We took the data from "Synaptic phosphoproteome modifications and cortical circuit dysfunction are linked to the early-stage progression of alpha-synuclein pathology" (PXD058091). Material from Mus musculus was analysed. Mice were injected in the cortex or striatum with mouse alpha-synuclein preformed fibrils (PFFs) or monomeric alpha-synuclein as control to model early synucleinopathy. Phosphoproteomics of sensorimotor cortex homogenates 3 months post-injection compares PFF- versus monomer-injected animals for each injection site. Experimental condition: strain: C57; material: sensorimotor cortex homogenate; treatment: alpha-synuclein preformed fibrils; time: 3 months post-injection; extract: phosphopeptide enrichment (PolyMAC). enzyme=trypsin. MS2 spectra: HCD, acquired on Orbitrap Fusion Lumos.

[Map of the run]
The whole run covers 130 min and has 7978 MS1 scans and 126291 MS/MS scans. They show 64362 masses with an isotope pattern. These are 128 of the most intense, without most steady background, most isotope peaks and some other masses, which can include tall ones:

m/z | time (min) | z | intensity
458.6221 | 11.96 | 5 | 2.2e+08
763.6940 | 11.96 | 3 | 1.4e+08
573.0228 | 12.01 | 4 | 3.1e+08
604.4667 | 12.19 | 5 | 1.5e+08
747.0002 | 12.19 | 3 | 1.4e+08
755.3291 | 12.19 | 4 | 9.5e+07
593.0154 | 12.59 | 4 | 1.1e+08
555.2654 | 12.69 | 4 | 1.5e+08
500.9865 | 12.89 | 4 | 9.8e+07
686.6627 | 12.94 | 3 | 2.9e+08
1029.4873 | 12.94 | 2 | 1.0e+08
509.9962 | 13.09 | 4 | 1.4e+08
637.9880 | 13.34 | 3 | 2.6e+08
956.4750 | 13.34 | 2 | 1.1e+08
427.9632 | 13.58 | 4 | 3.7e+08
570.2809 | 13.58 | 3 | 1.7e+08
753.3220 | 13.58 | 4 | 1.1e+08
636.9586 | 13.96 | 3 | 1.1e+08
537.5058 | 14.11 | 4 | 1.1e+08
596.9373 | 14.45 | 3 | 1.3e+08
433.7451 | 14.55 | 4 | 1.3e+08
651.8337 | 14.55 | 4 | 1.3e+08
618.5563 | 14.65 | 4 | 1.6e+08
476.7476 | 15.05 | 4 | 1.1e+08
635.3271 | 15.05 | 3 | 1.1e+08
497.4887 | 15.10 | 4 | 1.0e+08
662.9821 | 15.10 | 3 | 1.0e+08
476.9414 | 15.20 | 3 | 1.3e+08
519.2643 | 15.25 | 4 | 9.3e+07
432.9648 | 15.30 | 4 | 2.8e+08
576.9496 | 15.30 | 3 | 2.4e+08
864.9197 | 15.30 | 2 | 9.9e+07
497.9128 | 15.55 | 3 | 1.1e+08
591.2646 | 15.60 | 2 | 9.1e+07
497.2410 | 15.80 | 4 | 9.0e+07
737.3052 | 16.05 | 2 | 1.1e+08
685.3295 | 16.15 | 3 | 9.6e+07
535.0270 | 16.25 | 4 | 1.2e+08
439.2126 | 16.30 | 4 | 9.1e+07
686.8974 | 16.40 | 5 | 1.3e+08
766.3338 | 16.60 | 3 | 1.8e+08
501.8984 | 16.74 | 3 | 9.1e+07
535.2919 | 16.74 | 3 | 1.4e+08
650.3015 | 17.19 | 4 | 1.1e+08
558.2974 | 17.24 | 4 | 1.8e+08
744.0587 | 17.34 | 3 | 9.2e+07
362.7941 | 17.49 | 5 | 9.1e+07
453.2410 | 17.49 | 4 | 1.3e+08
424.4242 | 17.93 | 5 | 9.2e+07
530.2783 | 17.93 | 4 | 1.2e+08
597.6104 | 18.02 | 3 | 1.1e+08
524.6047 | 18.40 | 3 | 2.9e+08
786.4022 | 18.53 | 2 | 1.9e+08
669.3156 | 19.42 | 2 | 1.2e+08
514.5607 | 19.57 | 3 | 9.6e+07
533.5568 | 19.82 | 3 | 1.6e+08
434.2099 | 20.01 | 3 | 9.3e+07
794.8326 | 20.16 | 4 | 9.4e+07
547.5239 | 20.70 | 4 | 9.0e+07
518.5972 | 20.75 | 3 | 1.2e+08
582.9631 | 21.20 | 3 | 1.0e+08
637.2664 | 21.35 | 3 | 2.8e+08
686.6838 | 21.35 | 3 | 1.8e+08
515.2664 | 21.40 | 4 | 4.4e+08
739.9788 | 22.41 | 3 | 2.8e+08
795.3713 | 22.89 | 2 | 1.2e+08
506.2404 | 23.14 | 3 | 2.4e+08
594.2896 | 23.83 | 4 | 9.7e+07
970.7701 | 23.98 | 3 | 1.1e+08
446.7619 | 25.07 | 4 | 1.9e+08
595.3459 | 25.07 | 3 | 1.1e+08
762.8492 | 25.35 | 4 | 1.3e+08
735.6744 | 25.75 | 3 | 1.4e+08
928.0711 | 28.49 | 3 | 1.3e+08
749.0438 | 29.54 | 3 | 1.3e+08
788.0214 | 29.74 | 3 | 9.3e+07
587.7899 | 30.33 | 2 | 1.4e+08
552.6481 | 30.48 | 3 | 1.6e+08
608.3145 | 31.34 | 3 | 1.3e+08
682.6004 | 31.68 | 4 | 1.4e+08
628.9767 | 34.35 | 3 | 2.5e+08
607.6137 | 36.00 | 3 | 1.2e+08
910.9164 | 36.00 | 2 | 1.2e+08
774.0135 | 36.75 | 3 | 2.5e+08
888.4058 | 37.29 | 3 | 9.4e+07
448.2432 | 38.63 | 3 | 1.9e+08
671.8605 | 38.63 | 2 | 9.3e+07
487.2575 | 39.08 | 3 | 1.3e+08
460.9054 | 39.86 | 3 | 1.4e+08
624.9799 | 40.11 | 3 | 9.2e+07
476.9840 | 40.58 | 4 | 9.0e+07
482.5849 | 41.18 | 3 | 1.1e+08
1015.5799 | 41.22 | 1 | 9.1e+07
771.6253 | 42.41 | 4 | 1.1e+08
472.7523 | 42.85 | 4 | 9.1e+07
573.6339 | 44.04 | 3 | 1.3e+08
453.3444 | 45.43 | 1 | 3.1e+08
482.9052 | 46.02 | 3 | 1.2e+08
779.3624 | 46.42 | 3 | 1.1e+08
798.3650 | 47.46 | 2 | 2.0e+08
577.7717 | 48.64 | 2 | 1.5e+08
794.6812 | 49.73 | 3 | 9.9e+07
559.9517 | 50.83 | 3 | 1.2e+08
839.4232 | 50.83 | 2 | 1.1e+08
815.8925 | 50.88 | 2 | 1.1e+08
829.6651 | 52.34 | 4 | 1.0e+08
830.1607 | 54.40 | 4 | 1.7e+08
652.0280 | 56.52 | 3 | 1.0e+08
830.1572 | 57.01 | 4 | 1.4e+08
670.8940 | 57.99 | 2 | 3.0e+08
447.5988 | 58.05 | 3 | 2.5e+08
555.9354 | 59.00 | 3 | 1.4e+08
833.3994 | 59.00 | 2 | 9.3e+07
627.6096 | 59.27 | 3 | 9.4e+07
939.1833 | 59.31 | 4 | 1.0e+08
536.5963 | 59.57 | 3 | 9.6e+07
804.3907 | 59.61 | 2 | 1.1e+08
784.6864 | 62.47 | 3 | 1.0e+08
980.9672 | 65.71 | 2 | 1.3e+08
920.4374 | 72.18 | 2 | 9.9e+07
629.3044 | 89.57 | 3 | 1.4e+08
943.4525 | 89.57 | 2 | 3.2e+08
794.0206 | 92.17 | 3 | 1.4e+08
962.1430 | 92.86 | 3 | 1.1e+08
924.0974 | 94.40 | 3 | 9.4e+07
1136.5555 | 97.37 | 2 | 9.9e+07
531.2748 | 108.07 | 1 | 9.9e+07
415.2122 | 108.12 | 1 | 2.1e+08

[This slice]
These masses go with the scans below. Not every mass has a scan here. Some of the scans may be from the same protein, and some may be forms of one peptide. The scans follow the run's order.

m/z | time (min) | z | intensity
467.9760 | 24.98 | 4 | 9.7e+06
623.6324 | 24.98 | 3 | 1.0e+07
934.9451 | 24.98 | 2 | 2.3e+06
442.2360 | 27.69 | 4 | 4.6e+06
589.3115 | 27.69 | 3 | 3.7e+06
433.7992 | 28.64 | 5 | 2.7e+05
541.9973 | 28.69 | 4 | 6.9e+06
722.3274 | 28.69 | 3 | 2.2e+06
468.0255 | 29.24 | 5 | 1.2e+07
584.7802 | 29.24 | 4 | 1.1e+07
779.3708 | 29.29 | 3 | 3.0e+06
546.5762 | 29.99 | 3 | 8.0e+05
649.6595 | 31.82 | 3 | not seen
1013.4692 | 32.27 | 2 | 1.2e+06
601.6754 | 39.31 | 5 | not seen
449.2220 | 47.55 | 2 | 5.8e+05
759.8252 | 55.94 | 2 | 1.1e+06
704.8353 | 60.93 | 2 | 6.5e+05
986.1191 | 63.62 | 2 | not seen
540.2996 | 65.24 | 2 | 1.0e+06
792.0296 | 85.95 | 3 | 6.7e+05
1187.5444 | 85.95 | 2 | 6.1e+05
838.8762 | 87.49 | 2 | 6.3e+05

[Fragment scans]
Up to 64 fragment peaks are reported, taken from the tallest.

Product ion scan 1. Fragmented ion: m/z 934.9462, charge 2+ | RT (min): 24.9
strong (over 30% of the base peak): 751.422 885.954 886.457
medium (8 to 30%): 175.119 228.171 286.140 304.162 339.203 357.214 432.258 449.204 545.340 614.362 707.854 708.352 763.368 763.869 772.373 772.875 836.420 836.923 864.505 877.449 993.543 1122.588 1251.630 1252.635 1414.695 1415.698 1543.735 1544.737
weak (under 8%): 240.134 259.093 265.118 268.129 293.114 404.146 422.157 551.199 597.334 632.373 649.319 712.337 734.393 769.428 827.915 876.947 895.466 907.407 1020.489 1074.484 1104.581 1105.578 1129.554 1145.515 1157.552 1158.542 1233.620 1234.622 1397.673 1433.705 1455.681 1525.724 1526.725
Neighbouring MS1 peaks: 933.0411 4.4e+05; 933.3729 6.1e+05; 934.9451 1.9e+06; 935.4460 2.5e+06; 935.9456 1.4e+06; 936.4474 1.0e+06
Ion assignments: {"175.119": "y1 +R", "304.162": "y2 +E", "432.258": "y3 +K", "545.340": "y4 +L", "712.337": "y5 +S[Phospho]", "228.171": "b2 +VK", "357.214": "b3 +E", "649.319": "b5 +YE", "907.407": "b7 +EE", "1020.489": "b8 +I", "1157.552": "b9 +H", "614.362": "y5-H3PO4", "751.422": "y6-H3PO4", "864.505": "y7-H3PO4", "993.543": "y8-H3PO4", "1122.588": "y9-H3PO4", "1251.630": "y10-H3PO4", "1414.695": "y11-H3PO4", "707.854": "y11-H3PO4^2", "1543.735": "y12-H3PO4", "772.373": "y12-H3PO4^2", "836.420": "y13-H3PO4^2", "339.203": "b3-H2O", "1129.554": "a9", "885.954": "precursor-H3PO4^2", "259.093": "int(EE)", "265.118": "int(EY-CO)", "293.114": "int(EY)", "404.146": "int(EYE-H2O)", "422.157": "int(EYE)", "551.199": "int(EYEE)", "708.352": "y11-H3PO4^2 iso1", "836.923": "y13-H3PO4^2 iso1", "1252.635": "y10-H3PO4 iso1", "1415.698": "y11-H3PO4 iso1", "1544.737": "y12-H3PO4 iso1"}
Possible peptides:
- VKEYEEEIHS[Phospho]LKER (prob. 0.99)
Protein: Ras/Rap GTPase-activating protein SynGAP (Syngap1, F6SEU4)

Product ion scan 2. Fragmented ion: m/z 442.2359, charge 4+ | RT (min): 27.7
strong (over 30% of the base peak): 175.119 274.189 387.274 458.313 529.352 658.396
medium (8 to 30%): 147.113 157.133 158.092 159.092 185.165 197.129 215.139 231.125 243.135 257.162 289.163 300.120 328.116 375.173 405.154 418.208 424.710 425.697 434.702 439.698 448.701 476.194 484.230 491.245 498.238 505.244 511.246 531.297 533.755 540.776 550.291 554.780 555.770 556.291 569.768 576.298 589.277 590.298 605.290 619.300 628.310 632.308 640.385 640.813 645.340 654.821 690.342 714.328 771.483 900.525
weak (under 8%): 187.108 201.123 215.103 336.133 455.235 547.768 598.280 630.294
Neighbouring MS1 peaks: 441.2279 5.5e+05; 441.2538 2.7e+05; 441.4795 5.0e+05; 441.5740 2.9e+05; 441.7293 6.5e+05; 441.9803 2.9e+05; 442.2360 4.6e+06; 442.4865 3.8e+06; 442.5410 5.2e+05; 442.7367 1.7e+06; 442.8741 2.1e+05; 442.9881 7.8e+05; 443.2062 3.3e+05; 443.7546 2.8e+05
Ion assignments: {"175.119": "y1 +R", "274.189": "y2 +V", "387.274": "y3 +I", "458.313": "y4 +A", "529.352": "y5 +A", "658.396": "y6 +E", "771.483": "y7 +I", "900.525": "y8 +E", "556.291": "y14^3", "215.103": "b2 +VD", "498.238": "b8^2", "554.780": "b9^2 +I", "619.300": "b10^2 +E", "654.821": "b11^2 +A", "690.342": "b12^2 +A", "158.092": "y1-NH3", "257.162": "y2-NH3", "640.385": "y6-H2O", "424.710": "b7-H2O^2", "187.108": "a2", "215.139": "int(EI-CO)", "243.135": "int(EI)"}
Possible peptides:
- VDDDRKHEIEAAIVR (prob. 0.99)
Protein: Cullin-3 (Cul3, Q9JLV5)

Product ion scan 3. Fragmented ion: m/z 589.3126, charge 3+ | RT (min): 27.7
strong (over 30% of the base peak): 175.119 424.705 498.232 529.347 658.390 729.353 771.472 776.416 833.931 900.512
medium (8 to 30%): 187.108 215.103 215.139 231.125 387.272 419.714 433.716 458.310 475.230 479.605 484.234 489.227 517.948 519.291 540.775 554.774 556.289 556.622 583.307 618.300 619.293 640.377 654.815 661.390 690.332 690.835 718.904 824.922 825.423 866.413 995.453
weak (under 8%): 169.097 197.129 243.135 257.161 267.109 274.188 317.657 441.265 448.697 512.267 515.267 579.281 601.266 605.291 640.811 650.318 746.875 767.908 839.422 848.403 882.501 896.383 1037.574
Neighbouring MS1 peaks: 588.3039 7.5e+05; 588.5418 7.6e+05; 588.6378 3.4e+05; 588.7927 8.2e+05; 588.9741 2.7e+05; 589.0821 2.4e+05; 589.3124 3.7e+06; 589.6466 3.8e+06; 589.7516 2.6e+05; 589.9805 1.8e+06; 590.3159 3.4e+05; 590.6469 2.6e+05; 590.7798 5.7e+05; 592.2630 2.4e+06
Same neutral mass as scan 2, in a different charge state and at about the same time. Shared peaks include scan 2's y2, y3, y4, y5, y6, y7, y8 and y14^3.
Ion assignments: {"175.119": "y1 +R", "274.188": "y2 +V", "387.272": "y3 +I", "458.310": "y4 +A", "529.347": "y5 +A", "658.390": "y6 +E", "771.472": "y7 +I", "900.512": "y8 +E", "1037.574": "y9 +H", "519.291": "y9^2", "661.390": "y11^2 +RK", "718.904": "y12^2 +D", "479.605": "y12^3", "776.416": "y13^2 +D", "517.948": "y13^3", "833.931": "y14^2 +D", "556.289": "y14^3", "215.103": "b2 +VD", "729.353": "b6", "866.413": "b7 +H", "995.453": "b8 +E", "498.232": "b8^2", "554.774": "b9^2 +I", "619.293": "b10^2 +E", "654.815": "b11^2 +A", "690.332": "b12^2 +A", "746.875": "b13^2 +I", "257.161": "y2-NH3", "640.377": "y6-H2O", "882.501": "y8-H2O", "767.908": "y13-NH3^2", "824.922": "y14-H2O^2", "825.423": "y14-NH3^2", "848.403": "b7-H2O", "424.705": "b7-H2O^2", "489.227": "b8-H2O^2", "187.108": "a2", "583.307": "precursor-H2O^3", "215.139": "int(EI-CO)", "243.135": "int(EI)", "267.109": "int(HE)", "556.622": "y14^3 iso1", "690.835": "b12^2 iso1"}
Possible peptides:
- VDDDRKHEIEAAIVR (prob. 0.99)
Protein: Cullin-3 (Cul3, Q9JLV5)

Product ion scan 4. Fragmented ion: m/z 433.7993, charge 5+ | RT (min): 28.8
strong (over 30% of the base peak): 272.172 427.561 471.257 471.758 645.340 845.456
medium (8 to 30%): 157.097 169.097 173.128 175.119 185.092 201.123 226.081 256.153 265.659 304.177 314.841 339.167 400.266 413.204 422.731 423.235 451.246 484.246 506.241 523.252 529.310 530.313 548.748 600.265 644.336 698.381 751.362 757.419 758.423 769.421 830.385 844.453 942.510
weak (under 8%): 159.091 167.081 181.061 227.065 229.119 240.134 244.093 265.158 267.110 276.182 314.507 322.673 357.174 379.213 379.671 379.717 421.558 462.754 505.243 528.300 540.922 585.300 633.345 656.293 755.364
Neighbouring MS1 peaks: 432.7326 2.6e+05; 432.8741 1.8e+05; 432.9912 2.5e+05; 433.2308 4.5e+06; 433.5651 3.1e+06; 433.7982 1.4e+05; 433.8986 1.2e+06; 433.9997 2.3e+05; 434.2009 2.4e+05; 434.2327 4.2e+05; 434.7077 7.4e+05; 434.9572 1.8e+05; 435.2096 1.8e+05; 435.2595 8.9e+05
Ion assignments: {"175.119": "y1 +R", "600.265": "y4 +QC[Carbamidomethyl]H", "379.671": "y6^2 +GT", "304.177": "b2 +RF", "451.246": "b3 +F", "830.385": "b6 +ESY", "548.748": "b8^2 +HE", "276.182": "a2"}
Possible peptides:
- RFFESYHEVPDGTQC[Carbamidomethyl]HR (prob. 0.90)
Protein: NADH dehydrogenase [ubiquinone] 1 alpha subcomplex subunit 11 (Ndufa11, Q9D8B4)
Probable co-eluting peptide: QDLPSLDEKPR [z=3] - b2 244.093, y2 272.172, y3 400.266, y4 529.310, y5 644.336, y6 757.419, y7 844.453

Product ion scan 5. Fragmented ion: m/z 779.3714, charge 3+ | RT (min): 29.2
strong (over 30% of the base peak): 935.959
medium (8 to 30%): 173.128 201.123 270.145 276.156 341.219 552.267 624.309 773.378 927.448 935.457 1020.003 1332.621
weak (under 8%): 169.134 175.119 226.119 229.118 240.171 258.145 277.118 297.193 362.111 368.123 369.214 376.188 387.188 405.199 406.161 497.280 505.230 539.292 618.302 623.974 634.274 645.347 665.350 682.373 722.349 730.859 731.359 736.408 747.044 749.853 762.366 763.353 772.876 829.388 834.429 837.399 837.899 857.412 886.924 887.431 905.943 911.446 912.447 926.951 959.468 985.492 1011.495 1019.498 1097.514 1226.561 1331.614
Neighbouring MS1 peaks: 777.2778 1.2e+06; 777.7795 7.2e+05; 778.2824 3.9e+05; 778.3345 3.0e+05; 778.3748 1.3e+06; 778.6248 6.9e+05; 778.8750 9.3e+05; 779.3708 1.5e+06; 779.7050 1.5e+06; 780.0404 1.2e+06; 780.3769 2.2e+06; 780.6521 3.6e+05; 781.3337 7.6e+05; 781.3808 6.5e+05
Ion assignments: {"175.119": "y1 +R", "645.347": "y5", "911.446": "y7 +HE", "1097.514": "y9 +GE", "1331.614": "y11 +PH", "772.876": "y13^2 +GR", "837.399": "y14^2 +E", "886.924": "y15^2 +V", "935.457": "y16^2 +P", "201.123": "b2 +TV", "368.123": "b3 +S[Phospho]", "926.951": "y16-NH3^2", "1019.498": "y18-H3PO4^2", "270.145": "b3-H3PO4", "369.214": "b4-H3PO4", "173.128": "a2", "539.292": "int(PVEGR)", "912.447": "y7 iso1", "927.448": "y16-NH3^2 iso1"}
Possible peptides:
- TVS[Phospho]VPVEGRPHGEHEYHLGR (prob. 0.98)
Protein: Ras/Rap GTPase-activating protein SynGAP (Syngap1, F6SEU4)

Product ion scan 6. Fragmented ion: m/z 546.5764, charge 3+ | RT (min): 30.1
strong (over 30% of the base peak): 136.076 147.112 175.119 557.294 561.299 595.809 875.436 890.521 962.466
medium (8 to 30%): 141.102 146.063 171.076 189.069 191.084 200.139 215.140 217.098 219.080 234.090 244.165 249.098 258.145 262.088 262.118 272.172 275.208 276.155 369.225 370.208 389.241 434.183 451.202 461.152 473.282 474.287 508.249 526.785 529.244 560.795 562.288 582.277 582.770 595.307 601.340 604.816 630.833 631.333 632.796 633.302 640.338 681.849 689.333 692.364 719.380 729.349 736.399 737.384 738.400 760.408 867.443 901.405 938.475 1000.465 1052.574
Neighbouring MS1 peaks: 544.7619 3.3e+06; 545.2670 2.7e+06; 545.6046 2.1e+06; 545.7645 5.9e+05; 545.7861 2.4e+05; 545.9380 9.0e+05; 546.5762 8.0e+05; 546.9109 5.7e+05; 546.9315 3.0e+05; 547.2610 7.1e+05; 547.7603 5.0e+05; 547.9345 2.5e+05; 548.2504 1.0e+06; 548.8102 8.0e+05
Ion assignments: {"175.119": "y1 +R", "473.282": "y4 +ANL", "601.340": "y5 +Q", "738.400": "y6 +H", "867.443": "y7 +E", "938.475": "y8 +A", "262.088": "b2 +C[Carbamidomethyl]T", "560.795": "y10-H3PO4^2", "234.090": "a2"}
Possible peptides:
- C[Carbamidomethyl]TASS[Phospho]LAEHQANLR (prob. 0.75)
- C[Carbamidomethyl]TAS[Phospho]SLAEHQANLR (prob. 0.10)
Localization is not certain.
Protein: Ras/Rap GTPase-activating protein SynGAP (Syngap1, F6SEU4)

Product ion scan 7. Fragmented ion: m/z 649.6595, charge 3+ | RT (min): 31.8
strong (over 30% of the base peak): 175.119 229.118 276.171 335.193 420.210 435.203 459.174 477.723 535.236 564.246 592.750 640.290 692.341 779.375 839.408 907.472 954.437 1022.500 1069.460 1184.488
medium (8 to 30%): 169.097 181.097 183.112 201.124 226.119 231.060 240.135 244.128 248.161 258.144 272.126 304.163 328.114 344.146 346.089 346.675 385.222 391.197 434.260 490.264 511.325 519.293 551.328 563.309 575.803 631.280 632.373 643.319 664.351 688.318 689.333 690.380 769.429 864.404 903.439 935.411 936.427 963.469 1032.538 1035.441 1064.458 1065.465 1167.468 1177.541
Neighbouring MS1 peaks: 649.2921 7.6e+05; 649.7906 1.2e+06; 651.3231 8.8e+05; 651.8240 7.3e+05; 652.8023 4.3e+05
Ion assignments: {"175.119": "y1 +R", "304.163": "y2 +E", "632.373": "y5 +SLK", "769.429": "y6 +H", "229.118": "b2 +LD", "385.222": "b3 +R", "935.411": "b7", "1064.458": "b8 +E", "1177.541": "b9 +I", "201.124": "a2", "643.319": "precursor-H2O^3", "1065.465": "b8 iso1"}
Possible peptides:
- LDREYEEEIHSLKER selected as M+1 (prob. 0.90)
Protein: a variant or close relative of Ras/Rap GTPase-activating protein SynGAP (Syngap1, F6SEU4)

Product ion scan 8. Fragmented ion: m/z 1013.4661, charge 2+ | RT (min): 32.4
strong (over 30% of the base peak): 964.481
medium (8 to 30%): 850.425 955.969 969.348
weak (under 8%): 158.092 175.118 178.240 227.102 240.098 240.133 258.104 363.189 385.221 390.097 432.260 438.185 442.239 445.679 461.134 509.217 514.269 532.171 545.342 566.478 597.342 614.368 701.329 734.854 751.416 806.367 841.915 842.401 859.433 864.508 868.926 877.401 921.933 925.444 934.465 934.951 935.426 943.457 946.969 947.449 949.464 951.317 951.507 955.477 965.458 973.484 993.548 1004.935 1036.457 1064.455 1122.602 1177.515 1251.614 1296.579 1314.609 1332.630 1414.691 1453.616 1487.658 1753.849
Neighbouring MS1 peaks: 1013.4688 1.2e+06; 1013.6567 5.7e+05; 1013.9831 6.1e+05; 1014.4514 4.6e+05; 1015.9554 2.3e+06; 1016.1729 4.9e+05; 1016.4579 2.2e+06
Ion assignments: {"175.118": "y1 +R", "432.260": "y3 +KE", "545.342": "y4 +L", "385.221": "b3 +LDR", "514.269": "b4 +E", "806.367": "b6 +YE", "935.426": "b7 +E", "1064.455": "b8 +E", "1177.515": "b9 +I", "1314.609": "b10 +H", "158.092": "y1-NH3", "614.368": "y5-H3PO4", "751.416": "y6-H3PO4", "864.508": "y7-H3PO4", "993.548": "y8-H3PO4", "1122.602": "y9-H3PO4", "1251.614": "y10-H3PO4", "1414.691": "y11-H3PO4", "850.425": "y13-H3PO4^2", "1296.579": "b10-H2O", "1753.849": "b14-H3PO4", "1036.457": "a8", "964.481": "precursor-H3PO4^2", "1004.935": "precursor-NH3^2"}
Possible peptides:
- LDREYEEEIHS[Phospho]LKER (prob. 0.99)
Protein: a variant or close relative of Ras/Rap GTPase-activating protein SynGAP (Syngap1, F6SEU4)

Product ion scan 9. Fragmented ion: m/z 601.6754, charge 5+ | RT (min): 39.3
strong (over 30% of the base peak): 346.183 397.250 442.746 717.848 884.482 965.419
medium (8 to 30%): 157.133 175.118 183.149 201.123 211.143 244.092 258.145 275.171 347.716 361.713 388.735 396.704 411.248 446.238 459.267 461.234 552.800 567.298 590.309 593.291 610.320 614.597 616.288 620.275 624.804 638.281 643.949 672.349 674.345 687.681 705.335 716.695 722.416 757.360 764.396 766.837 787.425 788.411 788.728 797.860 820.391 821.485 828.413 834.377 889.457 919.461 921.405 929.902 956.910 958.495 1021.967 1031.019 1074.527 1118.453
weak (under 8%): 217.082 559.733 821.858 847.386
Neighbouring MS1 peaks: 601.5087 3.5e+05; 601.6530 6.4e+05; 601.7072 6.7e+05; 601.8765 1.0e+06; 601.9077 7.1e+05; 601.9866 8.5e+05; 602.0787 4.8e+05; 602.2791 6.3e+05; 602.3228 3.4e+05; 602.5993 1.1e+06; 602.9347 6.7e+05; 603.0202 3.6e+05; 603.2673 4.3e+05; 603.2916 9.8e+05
Ion assignments: {"175.118": "y1 +R", "346.183": "y3 +GN", "459.267": "y4 +L", "590.309": "y5 +M", "705.335": "y6 +D", "834.377": "y7 +E", "889.457": "b8", "821.858": "b14^2", "929.902": "b16^2 +SE", "620.275": "b16^3", "965.419": "b17^2 +A", "643.949": "b17^3", "1021.967": "b18^2 +L", "956.910": "b17-NH3^2"}
Possible peptides:
- KLTDTSKDDENHEESEALQEDMLGNR (prob. 0.90)
Protein: Cell division cycle and apoptosis regulator protein 1 (Ccar1, Q8CH18)

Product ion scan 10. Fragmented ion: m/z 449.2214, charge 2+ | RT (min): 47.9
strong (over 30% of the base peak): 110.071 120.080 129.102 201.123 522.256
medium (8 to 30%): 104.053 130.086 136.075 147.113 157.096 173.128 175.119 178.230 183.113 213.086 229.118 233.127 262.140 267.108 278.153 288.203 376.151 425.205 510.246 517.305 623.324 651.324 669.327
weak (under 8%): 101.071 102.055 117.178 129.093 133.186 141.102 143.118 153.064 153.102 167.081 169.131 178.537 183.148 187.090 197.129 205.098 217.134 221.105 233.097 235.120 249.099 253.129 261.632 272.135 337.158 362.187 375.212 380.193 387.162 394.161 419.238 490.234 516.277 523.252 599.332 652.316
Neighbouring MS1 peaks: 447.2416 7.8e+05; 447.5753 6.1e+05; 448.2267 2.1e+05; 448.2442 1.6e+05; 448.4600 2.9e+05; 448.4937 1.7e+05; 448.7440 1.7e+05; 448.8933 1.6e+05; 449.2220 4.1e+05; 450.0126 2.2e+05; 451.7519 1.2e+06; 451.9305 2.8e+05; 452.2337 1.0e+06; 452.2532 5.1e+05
Ion assignments: {"147.113": "y1 +K", "262.140": "y2 +D", "425.205": "y3 +Y", "522.256": "y4 +P", "261.632": "y4^2", "669.327": "y5 +F", "229.118": "b2 +DL", "129.102": "y1-H2O", "130.086": "y1-NH3", "201.123": "a2", "376.151": "int(PYD)", "120.080": "immonium F", "136.075": "immonium Y"}
Possible peptides:
- DLFPYDK (prob. 0.85)
- anything else (prob. 0.15)
Protein: Hepatoma-derived growth factor-related protein 2 (Hdgfl2, Q3UMU9)

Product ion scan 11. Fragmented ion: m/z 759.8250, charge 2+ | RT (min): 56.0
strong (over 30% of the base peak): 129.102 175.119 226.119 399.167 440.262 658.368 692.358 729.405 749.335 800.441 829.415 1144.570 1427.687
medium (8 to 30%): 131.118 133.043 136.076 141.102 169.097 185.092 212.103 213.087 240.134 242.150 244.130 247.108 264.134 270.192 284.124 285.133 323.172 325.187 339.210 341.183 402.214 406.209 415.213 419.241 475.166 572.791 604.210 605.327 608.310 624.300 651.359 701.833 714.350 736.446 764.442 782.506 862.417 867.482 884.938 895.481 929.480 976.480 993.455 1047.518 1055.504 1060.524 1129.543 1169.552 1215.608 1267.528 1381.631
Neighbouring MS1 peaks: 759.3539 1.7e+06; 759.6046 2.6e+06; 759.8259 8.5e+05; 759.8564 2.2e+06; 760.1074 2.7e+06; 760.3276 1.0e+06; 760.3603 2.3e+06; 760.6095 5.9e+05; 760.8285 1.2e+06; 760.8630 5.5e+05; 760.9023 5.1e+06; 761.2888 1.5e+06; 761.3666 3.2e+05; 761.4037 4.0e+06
Ion assignments: {"175.119": "y1 +R", "419.241": "y3 +PF", "658.368": "y6 +PAA", "729.405": "y7 +A", "800.441": "y8 +A", "929.480": "y9 +E", "1060.524": "y10 +M", "402.214": "y3-NH3", "1129.543": "y11-H3PO4", "264.134": "a2", "240.134": "int(AAP)", "136.076": "immonium Y"}
Possible peptides:
- QYS[Phospho]MEAAPAAPFR (prob. 0.85)
- QY[Phospho]SMEAAPAAPFR (prob. 0.15)
Localization is not certain.
Protein: Ras/Rap GTPase-activating protein SynGAP (Syngap1, F6SEU4)

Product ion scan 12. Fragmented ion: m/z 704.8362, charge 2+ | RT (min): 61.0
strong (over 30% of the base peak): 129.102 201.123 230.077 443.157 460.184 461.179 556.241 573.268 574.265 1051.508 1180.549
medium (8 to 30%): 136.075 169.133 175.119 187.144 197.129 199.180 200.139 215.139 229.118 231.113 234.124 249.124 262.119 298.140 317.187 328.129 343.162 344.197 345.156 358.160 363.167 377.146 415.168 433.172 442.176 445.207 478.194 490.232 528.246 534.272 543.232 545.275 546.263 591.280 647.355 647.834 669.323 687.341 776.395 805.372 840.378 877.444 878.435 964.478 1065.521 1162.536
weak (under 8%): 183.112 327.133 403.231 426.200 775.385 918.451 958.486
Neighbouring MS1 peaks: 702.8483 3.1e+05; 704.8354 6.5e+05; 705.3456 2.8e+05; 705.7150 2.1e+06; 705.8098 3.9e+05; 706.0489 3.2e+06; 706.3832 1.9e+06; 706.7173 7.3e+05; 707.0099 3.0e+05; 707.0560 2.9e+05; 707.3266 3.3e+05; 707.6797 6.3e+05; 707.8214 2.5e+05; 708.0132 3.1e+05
Ion assignments: {"175.119": "y1 +R", "403.231": "y3 +LD", "534.272": "y4 +M", "647.355": "y5 +I", "776.395": "y6 +E", "877.444": "y7 +T", "964.478": "y8 +S", "1051.508": "y9 +S", "1180.549": "y10 +E", "229.118": "b2 +DI", "358.160": "b3 +E", "1162.536": "y10-H2O", "201.123": "a2"}
Possible peptides:
- DIESSTEIMLDR (prob. 0.99)
Protein: Diacylglycerol kinase beta (Dgkb, Q6NS52)

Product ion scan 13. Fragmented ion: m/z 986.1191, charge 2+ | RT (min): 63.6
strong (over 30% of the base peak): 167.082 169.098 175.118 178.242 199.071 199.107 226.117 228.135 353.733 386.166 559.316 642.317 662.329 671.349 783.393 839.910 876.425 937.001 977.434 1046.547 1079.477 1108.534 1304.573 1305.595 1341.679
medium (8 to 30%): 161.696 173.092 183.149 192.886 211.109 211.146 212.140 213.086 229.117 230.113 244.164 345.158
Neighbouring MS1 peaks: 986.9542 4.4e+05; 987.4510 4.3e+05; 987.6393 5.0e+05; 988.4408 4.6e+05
Ion assignments: none
Possible peptides: unknown

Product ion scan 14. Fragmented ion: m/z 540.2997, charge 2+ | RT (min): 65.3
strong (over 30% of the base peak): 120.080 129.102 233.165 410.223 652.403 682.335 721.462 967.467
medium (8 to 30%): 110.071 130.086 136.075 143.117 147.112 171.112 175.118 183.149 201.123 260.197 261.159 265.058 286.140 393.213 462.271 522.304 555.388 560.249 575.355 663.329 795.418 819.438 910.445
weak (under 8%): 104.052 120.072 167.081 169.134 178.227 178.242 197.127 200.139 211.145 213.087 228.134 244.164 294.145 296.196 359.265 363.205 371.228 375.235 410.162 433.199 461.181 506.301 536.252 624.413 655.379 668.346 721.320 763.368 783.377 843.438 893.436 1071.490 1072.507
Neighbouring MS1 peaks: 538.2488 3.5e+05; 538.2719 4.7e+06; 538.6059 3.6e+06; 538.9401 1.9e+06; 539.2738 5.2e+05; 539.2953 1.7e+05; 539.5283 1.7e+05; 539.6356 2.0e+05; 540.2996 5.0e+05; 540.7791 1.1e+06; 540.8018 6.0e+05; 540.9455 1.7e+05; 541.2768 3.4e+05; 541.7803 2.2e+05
Ion assignments: {"147.112": "y1 +K", "260.197": "y2 +I", "359.265": "y3 +V", "555.388": "y5 +PV", "819.438": "y7 +PS[Phospho]", "410.223": "y7^2", "261.159": "b2 +FL", "129.102": "y1-H2O", "130.086": "y1-NH3", "624.413": "y6-H3PO4", "721.462": "y7-H3PO4", "233.165": "a2", "169.134": "int(PV-CO)", "183.149": "int(LP-CO)", "197.127": "int(PV)", "211.145": "int(LP)", "265.058": "int(PS[Phospho])", "296.196": "int(PVV)", "461.181": "int(PS[Phospho]PV)", "560.249": "int(PS[Phospho]PVV)", "120.080": "immonium F"}
Possible peptides:
- FLPS[Phospho]PVVIK (prob. 0.95)
Protein: Cullin-3 (Cul3, Q9JLV5)
Probable co-eluting peptide: LGDIC[Carbamidomethyl]FSLR [z=2] - b2 171.112, y1 175.118, b3 286.140, y3 375.235, y4 522.304, y5 682.335, y6 795.418, y7 910.445, y8 967.467

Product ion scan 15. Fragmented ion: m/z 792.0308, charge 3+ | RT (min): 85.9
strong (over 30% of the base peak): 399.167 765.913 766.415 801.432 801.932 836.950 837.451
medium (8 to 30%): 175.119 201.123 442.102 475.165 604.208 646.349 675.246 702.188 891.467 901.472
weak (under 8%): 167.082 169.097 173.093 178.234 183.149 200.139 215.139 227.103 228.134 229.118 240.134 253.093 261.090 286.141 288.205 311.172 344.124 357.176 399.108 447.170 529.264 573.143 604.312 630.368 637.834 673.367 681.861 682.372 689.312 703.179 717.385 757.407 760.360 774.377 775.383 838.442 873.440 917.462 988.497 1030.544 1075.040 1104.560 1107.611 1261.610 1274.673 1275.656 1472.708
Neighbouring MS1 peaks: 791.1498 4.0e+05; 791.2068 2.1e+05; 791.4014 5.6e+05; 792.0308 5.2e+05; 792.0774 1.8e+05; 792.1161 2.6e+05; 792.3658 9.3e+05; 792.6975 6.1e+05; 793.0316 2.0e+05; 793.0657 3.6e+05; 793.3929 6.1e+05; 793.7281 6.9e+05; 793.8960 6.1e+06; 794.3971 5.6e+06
Ion assignments: {"175.119": "y1 +R", "891.467": "y8", "646.349": "y11^2 +PFR", "717.385": "y13^2 +AA", "765.913": "y14^2 +P", "801.432": "y15^2 +A", "836.950": "y16^2 +A", "901.472": "y17^2 +E", "442.102": "b3 +[Gln->pyro-Glu]-QYS[Phospho]", "573.143": "b4 +M", "702.188": "b5 +E", "1030.544": "y9-NH3", "1274.673": "y11-NH3", "637.834": "y11-NH3^2", "757.407": "y14-NH3^2", "344.124": "b3-H3PO4", "475.165": "b4-H3PO4", "604.208": "b5-H3PO4", "675.246": "b6-H3PO4", "169.097": "int(AP)", "201.123": "int(LS)", "240.134": "int(AAP)", "261.090": "int(ME)", "311.172": "int(AAPA)", "766.415": "y14^2 iso1", "801.932": "y15^2 iso1", "837.451": "y16^2 iso1"}
Possible peptides:
- [Gln->pyro-Glu]-QYS[Phospho]MEAAPAAPFRPSQGFLSR (prob. 0.99)
Protein: Ras/Rap GTPase-activating protein SynGAP (Syngap1, F6SEU4)

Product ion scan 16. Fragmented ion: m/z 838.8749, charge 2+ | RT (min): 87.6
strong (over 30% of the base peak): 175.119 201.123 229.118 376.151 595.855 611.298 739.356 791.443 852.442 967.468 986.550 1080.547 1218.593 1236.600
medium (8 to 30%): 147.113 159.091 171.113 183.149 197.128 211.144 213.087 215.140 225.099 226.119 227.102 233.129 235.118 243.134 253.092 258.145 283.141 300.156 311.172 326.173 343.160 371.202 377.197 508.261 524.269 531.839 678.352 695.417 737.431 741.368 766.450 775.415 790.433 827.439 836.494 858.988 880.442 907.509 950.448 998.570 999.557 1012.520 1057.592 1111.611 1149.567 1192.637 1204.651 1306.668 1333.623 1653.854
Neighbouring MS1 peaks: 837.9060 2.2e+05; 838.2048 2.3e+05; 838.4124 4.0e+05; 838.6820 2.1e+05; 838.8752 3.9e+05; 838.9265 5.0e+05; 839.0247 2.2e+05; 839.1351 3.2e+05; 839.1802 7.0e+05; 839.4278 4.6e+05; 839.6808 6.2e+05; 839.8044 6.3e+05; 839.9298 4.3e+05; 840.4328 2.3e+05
Ion assignments: {"175.119": "y1 +R", "377.197": "y3 +MA", "524.269": "y4 +F", "611.298": "y5 +S", "739.356": "y6 +Q", "852.442": "y7 +L", "967.468": "y8 +D", "1080.547": "y9 +I", "229.118": "b2 +DL", "343.160": "b3 +N", "950.448": "y8-NH3", "1149.567": "y10-H3PO4", "1236.600": "y11-H3PO4", "1333.623": "b12-H3PO4", "201.123": "a2"}
Possible peptides:
- DLNSS[Phospho]IDLQSFMAR (prob. 0.80)
- DLNS[Phospho]SIDLQSFMAR (prob. 0.20)
Localization is not certain.
Protein: Ras/Rap GTPase-activating protein SynGAP (Syngap1, F6SEU4)

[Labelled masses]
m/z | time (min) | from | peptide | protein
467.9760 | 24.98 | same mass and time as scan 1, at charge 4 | VKEYEEEIHS[Phospho]LKER | Syngap1
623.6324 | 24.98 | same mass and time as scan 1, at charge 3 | VKEYEEEIHS[Phospho]LKER | Syngap1
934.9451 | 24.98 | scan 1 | VKEYEEEIHS[Phospho]LKER | Syngap1
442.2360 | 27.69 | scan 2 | VDDDRKHEIEAAIVR | Cul3
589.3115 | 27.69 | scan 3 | VDDDRKHEIEAAIVR | Cul3
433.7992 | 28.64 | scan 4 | RFFESYHEVPDGTQC[Carbamidomethyl]HR | Ndufa11
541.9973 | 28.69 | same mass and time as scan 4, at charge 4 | RFFESYHEVPDGTQC[Carbamidomethyl]HR | Ndufa11
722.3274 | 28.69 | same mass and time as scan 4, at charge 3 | RFFESYHEVPDGTQC[Carbamidomethyl]HR | Ndufa11
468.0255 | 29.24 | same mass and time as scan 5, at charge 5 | TVS[Phospho]VPVEGRPHGEHEYHLGR | Syngap1
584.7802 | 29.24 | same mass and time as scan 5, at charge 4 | TVS[Phospho]VPVEGRPHGEHEYHLGR | Syngap1
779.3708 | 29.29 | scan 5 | TVS[Phospho]VPVEGRPHGEHEYHLGR | Syngap1
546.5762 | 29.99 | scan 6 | C[Carbamidomethyl]TASS[Phospho]LAEHQANLR (site uncertain) | Syngap1
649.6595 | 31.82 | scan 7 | LDREYEEEIHSLKER selected as M+1 | a variant or close relative of Syngap1
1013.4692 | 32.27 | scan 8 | LDREYEEEIHS[Phospho]LKER | a variant or close relative of Syngap1
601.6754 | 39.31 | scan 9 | KLTDTSKDDENHEESEALQEDMLGNR | Ccar1
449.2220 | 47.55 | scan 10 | DLFPYDK | Hdgfl2
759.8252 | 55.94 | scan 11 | QYS[Phospho]MEAAPAAPFR (site uncertain) | Syngap1
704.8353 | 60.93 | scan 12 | DIESSTEIMLDR | Dgkb
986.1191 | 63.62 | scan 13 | not assigned | -
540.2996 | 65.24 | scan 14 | FLPS[Phospho]PVVIK | Cul3
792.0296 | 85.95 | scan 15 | [Gln->pyro-Glu]-QYS[Phospho]MEAAPAAPFRPSQGFLSR | Syngap1
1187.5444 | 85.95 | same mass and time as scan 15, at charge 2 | [Gln->pyro-Glu]-QYS[Phospho]MEAAPAAPFRPSQGFLSR | Syngap1
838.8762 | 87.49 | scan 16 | DLNSS[Phospho]IDLQSFMAR (site uncertain) | Syngap1

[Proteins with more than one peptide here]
- Scans 1, 5, 6, 7, 8, 11, 15 and 16: 7 peptides of Ras/Rap GTPase-activating protein SynGAP (Syngap1, F6SEU4) or of its close relatives.
- Scans 2, 3 and 14: 2 peptides of Cullin-3 (Cul3, Q9JLV5). These scans cover residues 695-709 and 734-742 of its 768 residues.